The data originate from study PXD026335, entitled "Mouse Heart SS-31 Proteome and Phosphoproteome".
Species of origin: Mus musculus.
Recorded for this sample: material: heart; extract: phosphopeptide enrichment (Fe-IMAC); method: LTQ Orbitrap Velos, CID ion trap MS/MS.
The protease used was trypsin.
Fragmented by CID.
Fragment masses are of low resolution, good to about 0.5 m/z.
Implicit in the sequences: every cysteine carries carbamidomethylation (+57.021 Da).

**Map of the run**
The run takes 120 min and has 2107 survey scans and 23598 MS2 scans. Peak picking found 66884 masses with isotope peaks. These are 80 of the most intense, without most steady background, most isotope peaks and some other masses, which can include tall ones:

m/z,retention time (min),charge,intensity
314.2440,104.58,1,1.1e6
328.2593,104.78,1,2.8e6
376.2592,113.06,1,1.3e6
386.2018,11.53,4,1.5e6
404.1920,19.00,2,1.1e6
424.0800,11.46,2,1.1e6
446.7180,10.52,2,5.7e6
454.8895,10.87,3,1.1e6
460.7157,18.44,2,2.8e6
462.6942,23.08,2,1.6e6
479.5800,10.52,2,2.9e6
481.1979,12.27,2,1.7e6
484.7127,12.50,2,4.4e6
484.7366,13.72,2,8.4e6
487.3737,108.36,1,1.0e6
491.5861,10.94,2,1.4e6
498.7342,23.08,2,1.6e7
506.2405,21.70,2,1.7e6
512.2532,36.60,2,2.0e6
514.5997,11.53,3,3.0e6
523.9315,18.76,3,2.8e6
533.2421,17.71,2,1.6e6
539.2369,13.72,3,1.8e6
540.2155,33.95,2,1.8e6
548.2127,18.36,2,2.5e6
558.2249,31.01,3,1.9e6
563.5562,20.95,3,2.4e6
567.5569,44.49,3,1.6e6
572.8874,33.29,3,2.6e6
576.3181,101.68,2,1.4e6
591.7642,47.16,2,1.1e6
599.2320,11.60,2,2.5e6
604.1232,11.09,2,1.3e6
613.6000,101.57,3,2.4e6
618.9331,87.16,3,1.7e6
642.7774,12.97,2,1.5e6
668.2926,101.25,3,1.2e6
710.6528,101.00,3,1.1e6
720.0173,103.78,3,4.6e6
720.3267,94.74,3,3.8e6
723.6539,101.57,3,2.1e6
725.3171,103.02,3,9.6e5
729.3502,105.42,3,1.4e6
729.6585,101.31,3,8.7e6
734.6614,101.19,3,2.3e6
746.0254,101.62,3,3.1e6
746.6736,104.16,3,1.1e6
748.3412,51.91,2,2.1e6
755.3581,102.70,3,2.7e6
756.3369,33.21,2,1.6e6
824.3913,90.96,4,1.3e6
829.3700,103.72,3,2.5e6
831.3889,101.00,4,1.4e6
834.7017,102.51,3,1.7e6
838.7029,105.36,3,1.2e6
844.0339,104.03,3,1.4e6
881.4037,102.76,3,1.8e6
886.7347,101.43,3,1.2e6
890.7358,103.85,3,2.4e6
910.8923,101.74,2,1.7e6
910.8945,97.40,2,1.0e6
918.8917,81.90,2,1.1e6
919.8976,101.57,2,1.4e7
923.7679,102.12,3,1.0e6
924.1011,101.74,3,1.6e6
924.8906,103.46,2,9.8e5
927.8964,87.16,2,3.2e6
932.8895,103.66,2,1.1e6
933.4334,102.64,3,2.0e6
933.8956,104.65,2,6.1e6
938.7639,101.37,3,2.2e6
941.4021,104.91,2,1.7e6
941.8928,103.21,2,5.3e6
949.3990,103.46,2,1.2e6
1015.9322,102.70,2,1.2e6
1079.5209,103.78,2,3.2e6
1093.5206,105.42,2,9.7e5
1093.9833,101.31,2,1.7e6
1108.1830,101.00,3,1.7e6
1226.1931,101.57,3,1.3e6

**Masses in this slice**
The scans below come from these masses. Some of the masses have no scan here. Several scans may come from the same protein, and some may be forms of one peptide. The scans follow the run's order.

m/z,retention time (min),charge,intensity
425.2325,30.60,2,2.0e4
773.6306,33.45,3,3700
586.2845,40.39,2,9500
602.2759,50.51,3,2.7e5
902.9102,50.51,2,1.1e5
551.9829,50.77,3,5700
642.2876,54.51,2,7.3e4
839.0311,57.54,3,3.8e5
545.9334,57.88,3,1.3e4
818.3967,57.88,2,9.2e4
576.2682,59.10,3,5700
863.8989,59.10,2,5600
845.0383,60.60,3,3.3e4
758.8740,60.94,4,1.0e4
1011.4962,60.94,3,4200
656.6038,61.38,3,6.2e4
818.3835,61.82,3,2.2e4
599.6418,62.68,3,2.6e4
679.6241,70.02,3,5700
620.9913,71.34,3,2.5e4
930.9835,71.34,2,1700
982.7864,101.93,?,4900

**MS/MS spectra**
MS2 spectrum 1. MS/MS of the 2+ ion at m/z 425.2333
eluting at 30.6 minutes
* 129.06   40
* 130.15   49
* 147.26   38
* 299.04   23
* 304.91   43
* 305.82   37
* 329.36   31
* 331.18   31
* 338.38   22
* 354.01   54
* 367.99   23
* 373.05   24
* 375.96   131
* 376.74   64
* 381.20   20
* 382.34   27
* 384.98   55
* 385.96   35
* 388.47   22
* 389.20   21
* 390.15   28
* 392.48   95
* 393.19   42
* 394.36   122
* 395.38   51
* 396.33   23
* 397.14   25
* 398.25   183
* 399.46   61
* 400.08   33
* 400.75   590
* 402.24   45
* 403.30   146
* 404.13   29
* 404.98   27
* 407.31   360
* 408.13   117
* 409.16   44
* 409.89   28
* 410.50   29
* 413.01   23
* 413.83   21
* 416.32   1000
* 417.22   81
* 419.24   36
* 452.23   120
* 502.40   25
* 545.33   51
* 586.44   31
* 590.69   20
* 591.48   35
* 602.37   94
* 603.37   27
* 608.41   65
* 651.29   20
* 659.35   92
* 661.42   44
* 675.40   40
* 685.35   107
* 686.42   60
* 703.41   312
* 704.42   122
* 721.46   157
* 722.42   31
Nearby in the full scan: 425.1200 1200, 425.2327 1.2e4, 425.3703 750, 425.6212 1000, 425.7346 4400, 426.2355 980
Ion assignments: 147.26 y1 +K, 452.23 y4 +FGT, 608.41 y5 +R, 398.25 b3 +(+27.99)-NVR, 545.33 b4 +F, 602.37 b5 +G, 703.41 b6 +T, 130.15 y1-NH3, 381.20 b3-NH3, 685.35 b6-H2O, 675.40 a6, 416.32 p-H2O^2, 603.37 b5 M+1, 704.42 b6 M+1
Top hit: (+27.99)-NVRFGTK
Confidence: 0.85
Other candidates: another sequence or form 0.15
Protein: 3-ketoacyl-CoA thiolase, mitochondrial (Acaa2, Q8BWT1)

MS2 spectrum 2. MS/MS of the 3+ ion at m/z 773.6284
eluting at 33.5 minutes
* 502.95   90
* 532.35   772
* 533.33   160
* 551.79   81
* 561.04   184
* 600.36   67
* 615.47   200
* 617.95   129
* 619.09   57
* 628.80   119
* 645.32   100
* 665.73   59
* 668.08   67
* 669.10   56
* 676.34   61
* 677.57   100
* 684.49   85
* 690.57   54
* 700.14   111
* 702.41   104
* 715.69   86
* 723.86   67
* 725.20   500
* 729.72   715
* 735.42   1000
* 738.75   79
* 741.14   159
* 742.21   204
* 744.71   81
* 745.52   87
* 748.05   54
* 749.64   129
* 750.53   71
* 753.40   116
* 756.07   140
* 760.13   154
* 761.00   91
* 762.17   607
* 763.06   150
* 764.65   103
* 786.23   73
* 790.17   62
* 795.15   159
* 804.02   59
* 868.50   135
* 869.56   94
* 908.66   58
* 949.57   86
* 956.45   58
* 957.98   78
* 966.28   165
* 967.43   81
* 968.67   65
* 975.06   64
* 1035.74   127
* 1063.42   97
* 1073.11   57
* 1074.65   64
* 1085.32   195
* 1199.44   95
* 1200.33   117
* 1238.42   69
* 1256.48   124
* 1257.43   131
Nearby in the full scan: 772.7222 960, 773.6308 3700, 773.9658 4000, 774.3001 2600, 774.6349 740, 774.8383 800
Ion assignments: 615.47 y5, 966.28 y8 +PSS(+79.97), 1063.42 y9 +P, 532.35 y9^2, 561.04 y10^2 +G, 617.95 y11^2 +N, 956.45 b8, 1085.32 b9 +E, 1199.44 b10 +N, 600.36 b10^2, 1256.48 b11 +G, 677.57 b12^2 +P, 1073.11 b19^2, 868.50 y8-H3PO4, 1238.42 b11-H2O, 804.02 b15-H3PO4^2, 741.14 p-H3PO4^3, 869.56 y8-H3PO4 M+1, 967.43 y8 M+1
Top hit: TEARSS(+79.97)DEENGPPSS(+79.97)PDLDR
Confidence: 0.20
Other candidates: TEARS(+79.97)SDEENGPPSS(+79.97)PDLDR 0.15; TEARSS(+79.97)DEENGPPS(+79.97)SPDLDR 0.15; TEARS(+79.97)SDEENGPPS(+79.97)SPDLDR 0.15; another sequence or form 0.35
Localization is not certain.
Protein: Proline-rich AKT1 substrate 1 (Akt1s1, Q9D1F4), if the peptide is right

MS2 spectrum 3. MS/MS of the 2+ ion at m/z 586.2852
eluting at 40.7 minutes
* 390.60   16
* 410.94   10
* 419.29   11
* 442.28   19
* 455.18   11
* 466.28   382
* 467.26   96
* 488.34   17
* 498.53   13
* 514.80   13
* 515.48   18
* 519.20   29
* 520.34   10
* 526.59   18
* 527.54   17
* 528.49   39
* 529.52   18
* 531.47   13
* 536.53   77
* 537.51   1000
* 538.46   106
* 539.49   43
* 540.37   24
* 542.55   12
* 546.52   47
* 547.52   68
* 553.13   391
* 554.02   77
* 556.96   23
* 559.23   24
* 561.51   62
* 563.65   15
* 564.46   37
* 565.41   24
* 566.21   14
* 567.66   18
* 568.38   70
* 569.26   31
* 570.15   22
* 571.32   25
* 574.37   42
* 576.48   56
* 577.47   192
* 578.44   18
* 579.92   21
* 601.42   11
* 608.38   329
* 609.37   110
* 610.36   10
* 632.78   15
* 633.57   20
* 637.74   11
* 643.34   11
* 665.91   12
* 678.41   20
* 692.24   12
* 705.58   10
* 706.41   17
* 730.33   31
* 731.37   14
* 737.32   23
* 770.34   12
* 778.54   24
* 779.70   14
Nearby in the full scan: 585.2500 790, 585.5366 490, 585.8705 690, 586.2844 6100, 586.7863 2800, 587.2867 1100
Ion assignments: no ion series assigned
Top hit: unknown

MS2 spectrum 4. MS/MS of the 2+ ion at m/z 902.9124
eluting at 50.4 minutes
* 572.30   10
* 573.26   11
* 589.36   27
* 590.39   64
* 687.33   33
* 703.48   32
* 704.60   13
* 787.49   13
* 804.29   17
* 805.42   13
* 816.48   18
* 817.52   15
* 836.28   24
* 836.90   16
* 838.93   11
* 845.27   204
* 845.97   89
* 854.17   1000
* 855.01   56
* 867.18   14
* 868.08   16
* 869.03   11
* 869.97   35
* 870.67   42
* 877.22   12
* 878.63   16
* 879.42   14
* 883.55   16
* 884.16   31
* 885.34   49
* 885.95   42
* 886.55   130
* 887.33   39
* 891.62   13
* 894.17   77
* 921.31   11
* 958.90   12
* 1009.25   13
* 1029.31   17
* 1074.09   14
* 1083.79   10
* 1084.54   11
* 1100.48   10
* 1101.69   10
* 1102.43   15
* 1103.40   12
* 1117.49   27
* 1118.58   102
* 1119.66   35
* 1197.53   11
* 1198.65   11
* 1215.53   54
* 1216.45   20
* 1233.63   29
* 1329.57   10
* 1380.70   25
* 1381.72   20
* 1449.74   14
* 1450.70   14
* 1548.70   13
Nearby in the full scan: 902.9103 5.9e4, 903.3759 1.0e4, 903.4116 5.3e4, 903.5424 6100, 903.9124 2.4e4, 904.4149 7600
Ion assignments: 590.39 y5, 703.48 y6 +I, 1118.58 y10, 1233.63 y11 +D, 1380.70 y12 +F, 687.33 b5, 1215.53 b10, 886.55 y8-NH3, 1449.74 y13-H3PO4, 589.36 b5-H3PO4, 885.34 b7-NH3, 1117.49 b10-H3PO4, 854.17 p-H3PO4^2, 894.17 p-H2O^2, 704.60 y6 M+1, 1119.66 y10 M+1, 1216.45 b10 M+1, 1381.72 y12 M+1, 1450.70 y13-H3PO4 M+1
Top hit: KES(+79.97)FDSQSLINNQSK
Confidence: 0.99
Protein: Sorbin and SH3 domain containing 2 (Sorbs2, D3Z0N2)

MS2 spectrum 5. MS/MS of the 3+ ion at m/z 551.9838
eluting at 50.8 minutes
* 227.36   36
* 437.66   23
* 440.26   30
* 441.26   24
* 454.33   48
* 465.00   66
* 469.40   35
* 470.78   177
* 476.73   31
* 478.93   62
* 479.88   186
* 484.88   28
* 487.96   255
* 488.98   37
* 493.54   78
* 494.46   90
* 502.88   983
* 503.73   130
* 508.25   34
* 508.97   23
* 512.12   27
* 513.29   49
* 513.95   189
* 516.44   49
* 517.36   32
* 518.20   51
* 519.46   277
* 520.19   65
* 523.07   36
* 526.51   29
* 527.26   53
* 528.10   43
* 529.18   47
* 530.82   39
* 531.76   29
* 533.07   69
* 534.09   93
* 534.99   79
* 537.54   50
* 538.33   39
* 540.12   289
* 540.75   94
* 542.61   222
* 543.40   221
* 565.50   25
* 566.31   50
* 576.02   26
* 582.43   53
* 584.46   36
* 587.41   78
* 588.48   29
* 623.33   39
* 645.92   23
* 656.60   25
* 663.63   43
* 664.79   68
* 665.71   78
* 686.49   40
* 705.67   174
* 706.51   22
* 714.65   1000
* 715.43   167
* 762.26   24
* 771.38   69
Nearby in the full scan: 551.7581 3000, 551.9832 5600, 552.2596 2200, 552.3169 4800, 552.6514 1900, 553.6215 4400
Ion assignments: 469.40 y4, 714.65 y13^2, 513.29 b5, 487.96 y9^2 or b10-H3PO4^2, 519.46 p-H3PO4^3
Top hit: ILTGKS(+79.97)PPPTLPKPK
Confidence: 0.95
Protein: Xin actin-binding repeat-containing protein 2 (Xirp2, Q4U4S6)

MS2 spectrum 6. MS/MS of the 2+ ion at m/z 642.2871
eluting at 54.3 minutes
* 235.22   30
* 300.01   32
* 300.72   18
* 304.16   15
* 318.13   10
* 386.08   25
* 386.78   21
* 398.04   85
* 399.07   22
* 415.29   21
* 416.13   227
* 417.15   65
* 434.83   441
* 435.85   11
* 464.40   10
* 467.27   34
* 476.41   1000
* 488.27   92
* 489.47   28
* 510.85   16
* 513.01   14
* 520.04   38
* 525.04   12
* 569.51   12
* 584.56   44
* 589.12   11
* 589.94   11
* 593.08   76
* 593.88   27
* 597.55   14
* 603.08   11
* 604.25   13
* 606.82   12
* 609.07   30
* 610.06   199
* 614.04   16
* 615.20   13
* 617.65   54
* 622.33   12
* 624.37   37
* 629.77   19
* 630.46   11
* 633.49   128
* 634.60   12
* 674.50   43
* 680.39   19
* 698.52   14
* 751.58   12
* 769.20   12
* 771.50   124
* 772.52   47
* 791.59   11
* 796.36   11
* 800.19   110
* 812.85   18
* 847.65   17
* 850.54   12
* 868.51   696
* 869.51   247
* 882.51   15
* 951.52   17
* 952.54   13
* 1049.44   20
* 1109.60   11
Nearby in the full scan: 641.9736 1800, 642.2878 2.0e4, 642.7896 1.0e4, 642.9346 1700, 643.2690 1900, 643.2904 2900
Ion assignments: 488.27 y4, 674.50 y6 +GE, 771.50 y7 +P, 868.51 y8 +P, 434.83 y8^2, 235.22 b2 +FS, 416.13 b3 +T(+79.97), 610.06 b5 +PP, 951.52 y9-H3PO4, 476.41 y9-H3PO4^2, 520.04 y10-H3PO4^2, 318.13 b3-H3PO4, 398.04 b3-H2O, 415.29 b4-H3PO4, 882.51 b9-H3PO4, 633.49 p-H2O^2, 399.07 b3-H2O M+1, 489.47 y4 M+1, 772.52 y7 M+1, 869.51 y8 M+1, 952.54 y9-H3PO4 M+1
Top hit: FST(+79.97)PPGEALER
Confidence: 0.98
Protein: Isoform 3 of Titin (Ttn, A2ASS6-3)

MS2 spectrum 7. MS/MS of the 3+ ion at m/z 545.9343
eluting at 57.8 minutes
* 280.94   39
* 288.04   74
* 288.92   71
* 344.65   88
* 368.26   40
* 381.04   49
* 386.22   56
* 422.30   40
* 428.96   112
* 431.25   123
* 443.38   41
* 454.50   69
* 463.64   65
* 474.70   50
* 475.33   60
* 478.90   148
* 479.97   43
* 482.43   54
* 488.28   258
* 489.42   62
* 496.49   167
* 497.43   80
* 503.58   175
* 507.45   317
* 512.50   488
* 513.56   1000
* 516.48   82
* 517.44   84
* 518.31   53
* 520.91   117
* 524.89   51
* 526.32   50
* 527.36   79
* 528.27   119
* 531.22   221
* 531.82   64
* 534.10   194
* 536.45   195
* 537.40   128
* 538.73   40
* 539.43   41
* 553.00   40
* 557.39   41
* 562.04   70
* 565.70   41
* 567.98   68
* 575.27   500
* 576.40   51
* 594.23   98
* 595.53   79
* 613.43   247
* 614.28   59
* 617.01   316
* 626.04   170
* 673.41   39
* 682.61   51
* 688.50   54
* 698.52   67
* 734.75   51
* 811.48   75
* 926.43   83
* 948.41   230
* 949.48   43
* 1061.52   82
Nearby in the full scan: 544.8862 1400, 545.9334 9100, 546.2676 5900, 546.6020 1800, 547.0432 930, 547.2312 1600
Ion assignments: 431.25 y4, 488.28 y5 +G, 575.27 y6 +S, 688.50 y7 +L, 344.65 y7^2, 428.96 y9^2 +PA, 512.50 y10^2 +S(+79.97), 626.04 y13^2 +GAV, 386.22 b5, 443.38 b6 +G, 613.43 b8 +AV, 948.41 b11 +S(+79.97)PA, 474.70 b11^2, 1061.52 b12 +L, 531.22 b12^2, 557.39 y6-H2O, 617.01 y13-H2O^2, 368.26 b5-H2O, 482.43 b12-H3PO4^2, 594.23 b14-H2O^2, 513.56 p-H3PO4^3, 489.42 y5 M+1, 576.40 y6 M+1, 614.28 b8 M+1, 949.48 b11 M+1
Top hit: AGGSLGAVS(+79.97)PALSGGQAR
Confidence: 0.99
Protein: Ras-related protein Rab-12 (Rab12, P35283)

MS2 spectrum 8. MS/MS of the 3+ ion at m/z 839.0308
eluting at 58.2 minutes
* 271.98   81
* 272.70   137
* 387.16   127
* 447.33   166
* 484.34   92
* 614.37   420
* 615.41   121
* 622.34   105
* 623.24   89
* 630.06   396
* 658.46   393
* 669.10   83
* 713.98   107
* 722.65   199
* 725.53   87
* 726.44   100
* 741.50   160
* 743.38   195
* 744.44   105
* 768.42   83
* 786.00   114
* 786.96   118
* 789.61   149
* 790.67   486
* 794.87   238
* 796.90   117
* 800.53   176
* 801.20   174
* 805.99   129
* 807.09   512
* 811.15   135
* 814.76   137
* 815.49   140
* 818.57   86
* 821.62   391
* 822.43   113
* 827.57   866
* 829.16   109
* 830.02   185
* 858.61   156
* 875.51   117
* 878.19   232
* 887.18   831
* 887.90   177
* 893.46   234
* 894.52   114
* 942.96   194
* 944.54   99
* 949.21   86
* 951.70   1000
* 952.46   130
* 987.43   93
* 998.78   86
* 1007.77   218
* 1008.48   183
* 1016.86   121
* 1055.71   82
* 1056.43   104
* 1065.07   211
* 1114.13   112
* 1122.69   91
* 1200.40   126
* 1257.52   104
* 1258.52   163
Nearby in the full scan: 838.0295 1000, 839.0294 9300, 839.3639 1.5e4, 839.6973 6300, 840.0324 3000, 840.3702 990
Ion assignments: 1055.71 y12, 830.02 y21^2, 858.61 y22^2 +G, 887.18 y23^2 +G, 743.38 b8, 630.06 b16^2, 658.46 b17^2 +G, 744.44 b8 M+1
Top hit: LSS(+79.97)GFGGGGGGSGSGGGSGGGGLGSSSHPLS
Confidence: 0.15
Other candidates: LS(+79.97)SGFGGGGGGSGSGGGSGGGGLGSSSHPLS 0.15; another sequence or form 0.70
Localization is not certain.
Protein: Ankyrin repeat and SAM domain-containing protein 1A (Anks1a, P59672), if the peptide is right

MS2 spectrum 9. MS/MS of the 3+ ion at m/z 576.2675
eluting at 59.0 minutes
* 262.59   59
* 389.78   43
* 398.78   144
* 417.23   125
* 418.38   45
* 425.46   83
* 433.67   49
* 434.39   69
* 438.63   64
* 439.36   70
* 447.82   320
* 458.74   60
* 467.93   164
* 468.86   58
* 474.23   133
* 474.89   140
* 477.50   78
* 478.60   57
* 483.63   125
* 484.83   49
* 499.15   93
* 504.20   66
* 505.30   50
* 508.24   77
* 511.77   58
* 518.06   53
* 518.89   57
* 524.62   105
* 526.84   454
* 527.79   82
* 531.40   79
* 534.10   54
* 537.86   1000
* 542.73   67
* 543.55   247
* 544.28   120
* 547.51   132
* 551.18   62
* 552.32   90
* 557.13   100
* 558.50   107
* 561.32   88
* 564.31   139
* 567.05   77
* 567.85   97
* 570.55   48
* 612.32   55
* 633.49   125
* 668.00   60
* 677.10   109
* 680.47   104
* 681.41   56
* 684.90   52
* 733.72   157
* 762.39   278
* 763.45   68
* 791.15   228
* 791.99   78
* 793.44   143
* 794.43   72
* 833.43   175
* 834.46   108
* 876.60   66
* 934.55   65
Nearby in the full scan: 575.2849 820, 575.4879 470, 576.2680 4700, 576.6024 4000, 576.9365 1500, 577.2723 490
Ion assignments: 633.49 y5, 762.39 y6 +E, 833.43 y7 +A, 417.23 y7^2, 934.55 y8 +T, 467.93 y8^2, 524.62 y9^2 +L, 508.24 b4, 680.47 b6 +GD, 793.44 b7 +L, 447.82 b8^2 +T, 483.63 b9^2 +A, 612.32 b11^2 +EE, 677.10 b12^2 +E, 733.72 b13^2 +L, 791.15 b14^2 +D, 398.78 b8-H3PO4^2, 434.39 b9-H3PO4^2, 681.41 b6 M+1, 763.45 y6 M+1, 794.43 b7 M+1, 834.46 y7 M+1
Top hit: RAIS(+79.97)GDLTAEEELDK
Confidence: 0.98
Protein: Voltage-dependent L-type calcium channel subunit alpha-1C (Cacna1c, Q01815)

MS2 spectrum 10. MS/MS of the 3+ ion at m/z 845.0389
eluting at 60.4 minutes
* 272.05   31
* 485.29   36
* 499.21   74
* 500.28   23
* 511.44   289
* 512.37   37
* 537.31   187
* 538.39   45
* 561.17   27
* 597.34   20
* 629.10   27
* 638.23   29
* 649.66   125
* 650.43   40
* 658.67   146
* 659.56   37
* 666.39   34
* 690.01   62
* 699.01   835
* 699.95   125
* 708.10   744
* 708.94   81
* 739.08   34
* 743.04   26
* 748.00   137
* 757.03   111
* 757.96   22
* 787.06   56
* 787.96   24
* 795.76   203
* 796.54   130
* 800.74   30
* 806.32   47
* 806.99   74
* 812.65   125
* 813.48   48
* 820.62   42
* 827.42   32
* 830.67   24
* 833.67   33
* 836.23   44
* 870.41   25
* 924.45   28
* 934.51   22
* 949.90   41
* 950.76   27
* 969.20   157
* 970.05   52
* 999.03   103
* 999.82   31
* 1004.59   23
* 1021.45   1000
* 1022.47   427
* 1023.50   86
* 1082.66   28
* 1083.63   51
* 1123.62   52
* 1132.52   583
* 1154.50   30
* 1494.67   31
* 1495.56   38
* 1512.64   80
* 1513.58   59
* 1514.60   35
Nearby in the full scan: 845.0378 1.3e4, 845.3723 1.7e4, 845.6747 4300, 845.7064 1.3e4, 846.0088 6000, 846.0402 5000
Ion assignments: 272.05 y2 +PR, 537.31 y5 +PPA, 666.39 y6 +E, 924.45 y8 +EE, 1021.45 y9 +P, 511.44 y9^2, 969.20 y18^2, 597.34 b5, 1154.50 b10, 1512.64 b14, 757.03 b14^2, 934.51 b17^2 +PEE, 499.21 b5-H3PO4, 658.67 b13-H3PO4^2, 1494.67 b14-H2O, 1495.56 b14-NH3, 708.10 b14-H3PO4^2, 748.00 b14-H2O^2, 949.90 b18-H3PO4^2, 1082.66 b21-H3PO4^2, 999.03 b18^2 or y20-H3PO4^2, 812.65 p-H3PO4^3, 500.28 b5-H3PO4 M+1, 538.39 y5 M+1, 1022.47 y9 M+1, 1513.58 b14 M+1
Top hit: RS(+79.97)DSAPPS(+79.97)PVSATVPEEEPPAPR
Confidence: 0.50
Other candidates: RSDS(+79.97)APPS(+79.97)PVSATVPEEEPPAPR 0.30; RSDSAPPS(+79.97)PVS(+79.97)ATVPEEEPPAPR 0.10
Localization is not certain.
Protein: Junctophilin-2 (Jph2, Q9ET78)

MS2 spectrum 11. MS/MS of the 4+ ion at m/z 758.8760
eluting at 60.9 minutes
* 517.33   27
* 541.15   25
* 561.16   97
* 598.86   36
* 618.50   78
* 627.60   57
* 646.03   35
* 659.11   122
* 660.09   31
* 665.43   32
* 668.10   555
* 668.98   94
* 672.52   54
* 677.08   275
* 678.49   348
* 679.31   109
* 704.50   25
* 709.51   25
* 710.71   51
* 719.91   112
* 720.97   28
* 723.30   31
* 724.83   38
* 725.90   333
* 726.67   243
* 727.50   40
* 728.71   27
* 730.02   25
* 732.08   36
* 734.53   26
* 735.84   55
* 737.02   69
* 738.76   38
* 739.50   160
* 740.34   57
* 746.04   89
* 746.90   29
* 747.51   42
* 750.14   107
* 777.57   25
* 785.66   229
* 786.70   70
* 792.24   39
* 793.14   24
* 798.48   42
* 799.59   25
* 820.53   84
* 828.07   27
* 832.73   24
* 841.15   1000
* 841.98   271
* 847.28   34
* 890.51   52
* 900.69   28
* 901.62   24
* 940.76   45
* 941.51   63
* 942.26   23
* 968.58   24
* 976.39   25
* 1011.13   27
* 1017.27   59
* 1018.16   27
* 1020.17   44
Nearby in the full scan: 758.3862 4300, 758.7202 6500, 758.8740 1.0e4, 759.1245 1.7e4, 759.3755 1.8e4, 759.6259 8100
Ion assignments: 678.49 y6, 841.15 y15^2, 561.16 y15^3, 746.04 y21^3, 517.33 b5, 798.48 b8 +PPS, 677.08 b14^2, 668.10 b14-H2O^2, 679.31 y6 M+1, 799.59 b8 M+1
Top hit: RSDSAPPSPVSATVPEEEPPAPRS(+79.97)PVPAK
Confidence: 0.90
Protein: Junctophilin-2 (Jph2, Q9ET78)

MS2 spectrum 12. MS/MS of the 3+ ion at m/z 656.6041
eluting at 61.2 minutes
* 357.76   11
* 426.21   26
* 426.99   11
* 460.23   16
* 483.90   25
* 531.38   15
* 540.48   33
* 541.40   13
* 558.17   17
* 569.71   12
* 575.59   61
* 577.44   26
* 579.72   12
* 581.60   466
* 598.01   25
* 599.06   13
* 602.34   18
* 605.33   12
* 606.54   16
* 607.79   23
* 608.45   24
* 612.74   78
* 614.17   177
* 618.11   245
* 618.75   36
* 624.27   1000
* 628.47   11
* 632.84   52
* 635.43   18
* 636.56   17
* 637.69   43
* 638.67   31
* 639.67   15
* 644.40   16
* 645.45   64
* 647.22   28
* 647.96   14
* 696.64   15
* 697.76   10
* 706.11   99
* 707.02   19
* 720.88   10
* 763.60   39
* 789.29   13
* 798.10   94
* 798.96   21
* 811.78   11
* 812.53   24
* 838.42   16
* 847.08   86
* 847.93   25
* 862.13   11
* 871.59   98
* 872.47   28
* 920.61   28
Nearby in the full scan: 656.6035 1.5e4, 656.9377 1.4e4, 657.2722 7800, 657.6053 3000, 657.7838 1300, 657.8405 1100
Ion assignments: 577.44 y5, 483.90 y8^2 +DHH, 540.48 y9^2 +I, 598.01 y10^2 +D, 706.11 y12^2 +SE, 763.60 y13^2 +D, 847.08 y14^2 +S(+79.97), 920.61 y15^2 +F, 614.17 y15^3, 798.10 y14-H3PO4^2, 871.59 y15-H3PO4^2, 581.60 y15-H3PO4^3, 647.22 b12-H3PO4^2, 624.27 p-H3PO4^3
Top hit: GAFS(+79.97)DSEDIDHHSLMAR
Confidence: 0.95
Protein: Isoform 3 of Titin (Ttn, A2ASS6-3)

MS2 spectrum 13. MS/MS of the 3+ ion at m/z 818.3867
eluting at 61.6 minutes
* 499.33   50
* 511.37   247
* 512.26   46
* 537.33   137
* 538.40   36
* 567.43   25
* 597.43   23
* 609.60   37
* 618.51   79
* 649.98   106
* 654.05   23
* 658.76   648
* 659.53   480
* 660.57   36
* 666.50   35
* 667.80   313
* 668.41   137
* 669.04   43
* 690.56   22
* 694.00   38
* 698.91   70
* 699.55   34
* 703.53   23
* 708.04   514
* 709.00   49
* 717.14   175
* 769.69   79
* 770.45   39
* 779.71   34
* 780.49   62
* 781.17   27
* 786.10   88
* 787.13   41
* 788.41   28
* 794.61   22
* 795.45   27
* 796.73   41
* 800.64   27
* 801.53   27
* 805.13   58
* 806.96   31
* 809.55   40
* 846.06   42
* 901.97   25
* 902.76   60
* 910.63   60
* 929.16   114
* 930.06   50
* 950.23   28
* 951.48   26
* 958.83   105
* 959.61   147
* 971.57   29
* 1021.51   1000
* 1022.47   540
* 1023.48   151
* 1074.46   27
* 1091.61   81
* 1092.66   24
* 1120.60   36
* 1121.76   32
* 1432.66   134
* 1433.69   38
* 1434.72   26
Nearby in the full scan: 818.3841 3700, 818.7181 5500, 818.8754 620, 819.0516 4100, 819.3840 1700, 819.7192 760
Ion assignments: 537.33 y5, 666.50 y6 +E, 795.45 y7 +E, 1021.51 y9 +PE, 511.37 y9^2, 1120.60 y10 +V, 690.56 y13^2 +SAT, 788.41 y15^2 +PV, 929.16 y18^2 +PPS, 1074.46 b10, 1432.66 b14, 717.14 b14^2, 1091.61 b21^2, 499.33 b5-H3PO4, 618.51 b13-H3PO4^2, 708.04 b14-H2O^2, 781.17 b16-H3PO4^2, 658.76 b13-H2O^2 or b13-NH3^2, 958.83 b18^2 or b19-H3PO4^2, 786.10 p-H3PO4^3, 538.40 y5 M+1, 1022.47 y9 M+1, 1121.76 y10 M+1, 1433.69 b14 M+1
Top hit: RS(+79.97)DSAPPSPVSATVPEEEPPAPR
Confidence: 0.40
Other candidates: RSDS(+79.97)APPSPVSATVPEEEPPAPR 0.35; RSDSAPPS(+79.97)PVSATVPEEEPPAPR 0.20
Localization is not certain.
Protein: Junctophilin-2 (Jph2, Q9ET78)

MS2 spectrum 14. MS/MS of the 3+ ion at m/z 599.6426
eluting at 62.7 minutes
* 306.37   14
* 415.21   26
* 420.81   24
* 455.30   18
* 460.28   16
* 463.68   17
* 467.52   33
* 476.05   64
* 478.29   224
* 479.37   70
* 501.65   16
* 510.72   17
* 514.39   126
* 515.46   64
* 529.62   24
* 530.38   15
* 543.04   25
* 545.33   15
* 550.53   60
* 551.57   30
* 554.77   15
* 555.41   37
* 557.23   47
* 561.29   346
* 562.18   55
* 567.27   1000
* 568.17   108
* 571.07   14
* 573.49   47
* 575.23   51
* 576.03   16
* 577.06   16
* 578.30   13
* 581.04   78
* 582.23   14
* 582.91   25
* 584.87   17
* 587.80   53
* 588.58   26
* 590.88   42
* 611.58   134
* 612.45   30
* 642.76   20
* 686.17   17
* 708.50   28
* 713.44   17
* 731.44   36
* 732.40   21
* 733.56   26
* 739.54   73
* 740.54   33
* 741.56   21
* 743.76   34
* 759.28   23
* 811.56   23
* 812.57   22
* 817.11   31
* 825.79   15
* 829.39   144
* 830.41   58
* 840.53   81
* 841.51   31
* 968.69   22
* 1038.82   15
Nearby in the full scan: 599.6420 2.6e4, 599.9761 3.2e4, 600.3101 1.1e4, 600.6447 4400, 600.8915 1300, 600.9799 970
Ion assignments: 478.29 y4, 829.39 y7 +PSS(+79.97), 415.21 y7^2, 514.39 b4, 739.54 b6 +PQ, 840.53 b7 +T, 420.81 b7^2, 968.69 b8 +K, 731.44 y7-H3PO4, 611.58 b11-H3PO4^2, 567.27 p-H3PO4^3, 740.54 b6 M+1, 830.41 y7 M+1, 841.51 b7 M+1
Top hit: RLPFPQTKPSS(+79.97)PSFK
Confidence: 0.85
Other candidates: RLPFPQTKPS(+79.97)SPSFK 0.10
Localization is not certain.
Protein: Xin actin-binding repeat-containing protein 2 (Xirp2, Q4U4S6)

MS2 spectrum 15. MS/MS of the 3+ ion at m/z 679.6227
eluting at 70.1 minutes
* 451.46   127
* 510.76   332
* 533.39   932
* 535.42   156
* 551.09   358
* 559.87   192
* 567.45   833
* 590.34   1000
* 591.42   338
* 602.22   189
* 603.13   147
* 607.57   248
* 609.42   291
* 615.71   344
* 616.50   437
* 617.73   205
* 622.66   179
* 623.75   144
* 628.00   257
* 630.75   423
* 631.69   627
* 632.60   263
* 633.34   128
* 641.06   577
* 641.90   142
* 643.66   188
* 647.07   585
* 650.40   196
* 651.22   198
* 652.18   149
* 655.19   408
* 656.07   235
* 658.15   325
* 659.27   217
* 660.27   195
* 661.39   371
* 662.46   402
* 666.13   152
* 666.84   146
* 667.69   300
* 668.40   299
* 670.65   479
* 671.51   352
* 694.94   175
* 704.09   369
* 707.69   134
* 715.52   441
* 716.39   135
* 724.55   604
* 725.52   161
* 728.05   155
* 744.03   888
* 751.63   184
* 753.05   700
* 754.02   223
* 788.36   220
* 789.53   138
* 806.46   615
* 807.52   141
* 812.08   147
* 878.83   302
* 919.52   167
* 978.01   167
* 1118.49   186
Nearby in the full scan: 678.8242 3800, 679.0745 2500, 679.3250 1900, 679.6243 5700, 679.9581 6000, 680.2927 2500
Ion assignments: 533.39 y4, 590.34 y5 +G, 806.46 y7 +ES, 919.52 y8 +L, 1118.49 b9, 559.87 b9^2, 616.50 b10^2 +L, 724.55 b12^2 +ES, 753.05 b13^2 +G, 510.76 b9-H3PO4^2, 567.45 b10-H3PO4^2, 607.57 b10-H2O^2, 704.09 b13-H3PO4^2, 788.36 y13^2 or y7-H2O, 647.07 p-H3PO4^3, 591.42 y5 M+1, 807.52 y7 M+1
Top hit: TRFGSCES(+79.97)LLESGPCTR
Confidence: 0.70
Other candidates: T(+79.97)RFGSCESLLESGPCTR 0.10; TRFGS(+79.97)CESLLESGPCTR 0.10
Localization is not certain.
Protein: Myosin XVIIIb (Myo18b, E9PV66)

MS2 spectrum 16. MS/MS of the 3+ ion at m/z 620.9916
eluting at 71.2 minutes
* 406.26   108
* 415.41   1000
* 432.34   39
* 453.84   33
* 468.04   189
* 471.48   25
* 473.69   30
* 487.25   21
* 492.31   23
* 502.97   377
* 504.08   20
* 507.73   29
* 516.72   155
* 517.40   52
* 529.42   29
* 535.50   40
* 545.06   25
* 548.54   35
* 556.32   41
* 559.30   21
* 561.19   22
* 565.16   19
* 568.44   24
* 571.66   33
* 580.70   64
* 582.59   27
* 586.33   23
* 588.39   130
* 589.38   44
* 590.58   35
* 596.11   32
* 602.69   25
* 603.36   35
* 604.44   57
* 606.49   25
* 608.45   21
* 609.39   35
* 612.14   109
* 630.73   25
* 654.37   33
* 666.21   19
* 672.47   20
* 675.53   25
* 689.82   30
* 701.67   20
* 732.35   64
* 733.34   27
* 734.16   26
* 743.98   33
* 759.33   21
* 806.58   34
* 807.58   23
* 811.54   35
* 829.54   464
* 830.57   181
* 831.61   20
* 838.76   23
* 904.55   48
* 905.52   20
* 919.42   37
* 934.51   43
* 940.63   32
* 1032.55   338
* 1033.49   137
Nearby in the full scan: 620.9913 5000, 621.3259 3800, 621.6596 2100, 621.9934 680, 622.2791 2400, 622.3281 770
Ion assignments: 432.34 y4, 604.44 y6 +TA, 675.53 y7 +A, 732.35 y8 +G, 829.54 y9 +P, 415.41 y9^2, 492.31 b4, 919.42 b9, 1032.55 b10 +I, 406.26 y9-H2O^2, 468.04 b10-H3PO4^2, 545.06 b12-H3PO4^2, 516.72 b10^2 or b11-H3PO4^2, 830.57 y9 M+1, 1033.49 b10 M+1
Top hit: VKS(+79.97)PLGAEGIPGATAGLSR
Confidence: 0.99
Protein: Myosin XVIIIb (Myo18b, E9PV66)

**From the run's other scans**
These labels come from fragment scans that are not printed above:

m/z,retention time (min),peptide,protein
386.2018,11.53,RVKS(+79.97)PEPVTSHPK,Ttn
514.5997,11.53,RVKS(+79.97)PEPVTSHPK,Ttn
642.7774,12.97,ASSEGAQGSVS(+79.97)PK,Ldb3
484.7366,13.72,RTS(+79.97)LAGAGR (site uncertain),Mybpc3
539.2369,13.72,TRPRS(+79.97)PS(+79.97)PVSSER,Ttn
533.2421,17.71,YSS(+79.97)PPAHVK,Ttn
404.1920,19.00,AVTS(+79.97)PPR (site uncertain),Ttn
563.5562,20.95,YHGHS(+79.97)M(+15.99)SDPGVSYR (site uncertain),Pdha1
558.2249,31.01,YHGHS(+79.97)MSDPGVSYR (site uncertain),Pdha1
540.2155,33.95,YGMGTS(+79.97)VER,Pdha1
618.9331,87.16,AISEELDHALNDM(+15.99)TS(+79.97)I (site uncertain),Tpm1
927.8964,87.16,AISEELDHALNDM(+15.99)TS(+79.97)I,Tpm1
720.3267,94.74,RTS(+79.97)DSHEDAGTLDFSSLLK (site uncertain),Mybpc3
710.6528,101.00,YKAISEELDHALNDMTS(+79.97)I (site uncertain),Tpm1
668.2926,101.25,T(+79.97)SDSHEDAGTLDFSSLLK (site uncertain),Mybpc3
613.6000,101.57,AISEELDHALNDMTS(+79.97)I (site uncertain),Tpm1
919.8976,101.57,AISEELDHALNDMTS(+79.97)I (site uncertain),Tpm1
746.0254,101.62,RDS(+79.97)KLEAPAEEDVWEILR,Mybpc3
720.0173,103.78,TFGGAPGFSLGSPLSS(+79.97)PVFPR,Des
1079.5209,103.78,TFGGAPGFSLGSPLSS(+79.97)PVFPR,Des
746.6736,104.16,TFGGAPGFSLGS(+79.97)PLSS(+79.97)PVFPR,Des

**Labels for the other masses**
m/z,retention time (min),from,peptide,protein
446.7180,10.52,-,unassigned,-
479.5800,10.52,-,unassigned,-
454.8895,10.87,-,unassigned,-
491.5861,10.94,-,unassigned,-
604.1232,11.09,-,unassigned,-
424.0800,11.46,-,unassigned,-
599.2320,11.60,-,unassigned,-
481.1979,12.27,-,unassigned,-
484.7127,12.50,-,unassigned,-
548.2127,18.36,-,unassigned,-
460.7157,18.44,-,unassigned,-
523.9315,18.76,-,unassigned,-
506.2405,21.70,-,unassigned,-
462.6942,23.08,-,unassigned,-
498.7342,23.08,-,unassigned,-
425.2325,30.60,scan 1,(+27.99)-NVRFGTK,Acaa2
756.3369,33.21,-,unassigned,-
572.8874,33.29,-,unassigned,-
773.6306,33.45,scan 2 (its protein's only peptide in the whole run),TEARSS(+79.97)DEENGPPSS(+79.97)PDLDR (only a guess),"Akt1s1, if the peptide is right (rests on one peptide)"
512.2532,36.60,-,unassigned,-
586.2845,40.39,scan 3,unassigned,-
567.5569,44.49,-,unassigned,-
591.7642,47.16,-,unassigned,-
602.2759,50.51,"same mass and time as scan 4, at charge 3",KES(+79.97)FDSQSLINNQSK,Sorbs2
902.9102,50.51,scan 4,KES(+79.97)FDSQSLINNQSK,Sorbs2
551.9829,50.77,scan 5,ILTGKS(+79.97)PPPTLPKPK,Xirp2
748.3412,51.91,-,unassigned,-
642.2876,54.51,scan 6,FST(+79.97)PPGEALER,Ttn
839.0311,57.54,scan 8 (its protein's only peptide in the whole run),LSS(+79.97)GFGGGGGGSGSGGGSGGGGLGSSSHPLS (only a guess),"Anks1a, if the peptide is right (rests on one peptide)"
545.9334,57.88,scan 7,AGGSLGAVS(+79.97)PALSGGQAR,Rab12
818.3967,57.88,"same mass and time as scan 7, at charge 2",AGGSLGAVS(+79.97)PALSGGQAR,Rab12
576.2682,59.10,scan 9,RAIS(+79.97)GDLTAEEELDK,Cacna1c
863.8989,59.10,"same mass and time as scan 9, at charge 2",RAIS(+79.97)GDLTAEEELDK,Cacna1c
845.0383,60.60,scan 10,RS(+79.97)DSAPPS(+79.97)PVSATVPEEEPPAPR (site uncertain),Jph2
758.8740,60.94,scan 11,RSDSAPPSPVSATVPEEEPPAPRS(+79.97)PVPAK,Jph2
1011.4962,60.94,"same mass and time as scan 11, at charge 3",RSDSAPPSPVSATVPEEEPPAPRS(+79.97)PVPAK,Jph2
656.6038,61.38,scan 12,GAFS(+79.97)DSEDIDHHSLMAR,Ttn
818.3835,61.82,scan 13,RS(+79.97)DSAPPSPVSATVPEEEPPAPR (site uncertain),Jph2
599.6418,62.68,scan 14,RLPFPQTKPSS(+79.97)PSFK (site uncertain),Xirp2
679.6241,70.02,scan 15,TRFGSCES(+79.97)LLESGPCTR (site uncertain),Myo18b
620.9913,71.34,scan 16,VKS(+79.97)PLGAEGIPGATAGLSR,Myo18b
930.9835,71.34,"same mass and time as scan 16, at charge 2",VKS(+79.97)PLGAEGIPGATAGLSR,Myo18b
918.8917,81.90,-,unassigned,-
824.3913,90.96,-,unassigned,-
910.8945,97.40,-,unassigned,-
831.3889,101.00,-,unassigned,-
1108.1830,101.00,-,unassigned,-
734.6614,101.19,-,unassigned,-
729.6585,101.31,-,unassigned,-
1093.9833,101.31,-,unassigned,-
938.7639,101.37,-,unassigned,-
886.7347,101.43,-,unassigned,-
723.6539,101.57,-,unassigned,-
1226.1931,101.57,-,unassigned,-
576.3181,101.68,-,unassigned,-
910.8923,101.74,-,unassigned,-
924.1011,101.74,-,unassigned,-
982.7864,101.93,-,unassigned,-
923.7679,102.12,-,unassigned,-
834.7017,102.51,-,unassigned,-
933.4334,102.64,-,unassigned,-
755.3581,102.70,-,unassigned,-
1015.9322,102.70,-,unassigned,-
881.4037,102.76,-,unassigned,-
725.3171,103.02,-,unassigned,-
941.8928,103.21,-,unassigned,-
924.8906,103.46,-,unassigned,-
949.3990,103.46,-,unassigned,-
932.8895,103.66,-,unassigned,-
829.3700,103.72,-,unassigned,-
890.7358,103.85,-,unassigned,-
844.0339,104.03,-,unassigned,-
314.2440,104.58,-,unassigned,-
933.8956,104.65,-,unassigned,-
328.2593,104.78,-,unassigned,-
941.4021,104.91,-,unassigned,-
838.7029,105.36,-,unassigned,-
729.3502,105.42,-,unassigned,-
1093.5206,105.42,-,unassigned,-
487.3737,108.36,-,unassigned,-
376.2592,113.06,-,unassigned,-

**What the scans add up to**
- Scans 5 and 14: 2 peptides of Xin actin-binding repeat-containing protein 2 (Xirp2, Q4U4S6). These scans cover residues 2155-2169 and 2435-2449 of its 3784 residues.
- Scans 6 and 12: 2 peptides of Isoform 3 of Titin (Ttn, A2ASS6-3). These scans cover residues 3429-3445 and 4977-4987 of its 5508 residues.
- Scans 10, 11 and 13: 2 peptides of Junctophilin-2 (Jph2, Q9ET78). These scans cover residues 590-618 of its 696 residues.
- Scans 15 and 16: 2 peptides of Myosin XVIIIb (Myo18b, E9PV66). These scans cover residues 2347-2365 and 2389-2405 of its 2605 residues.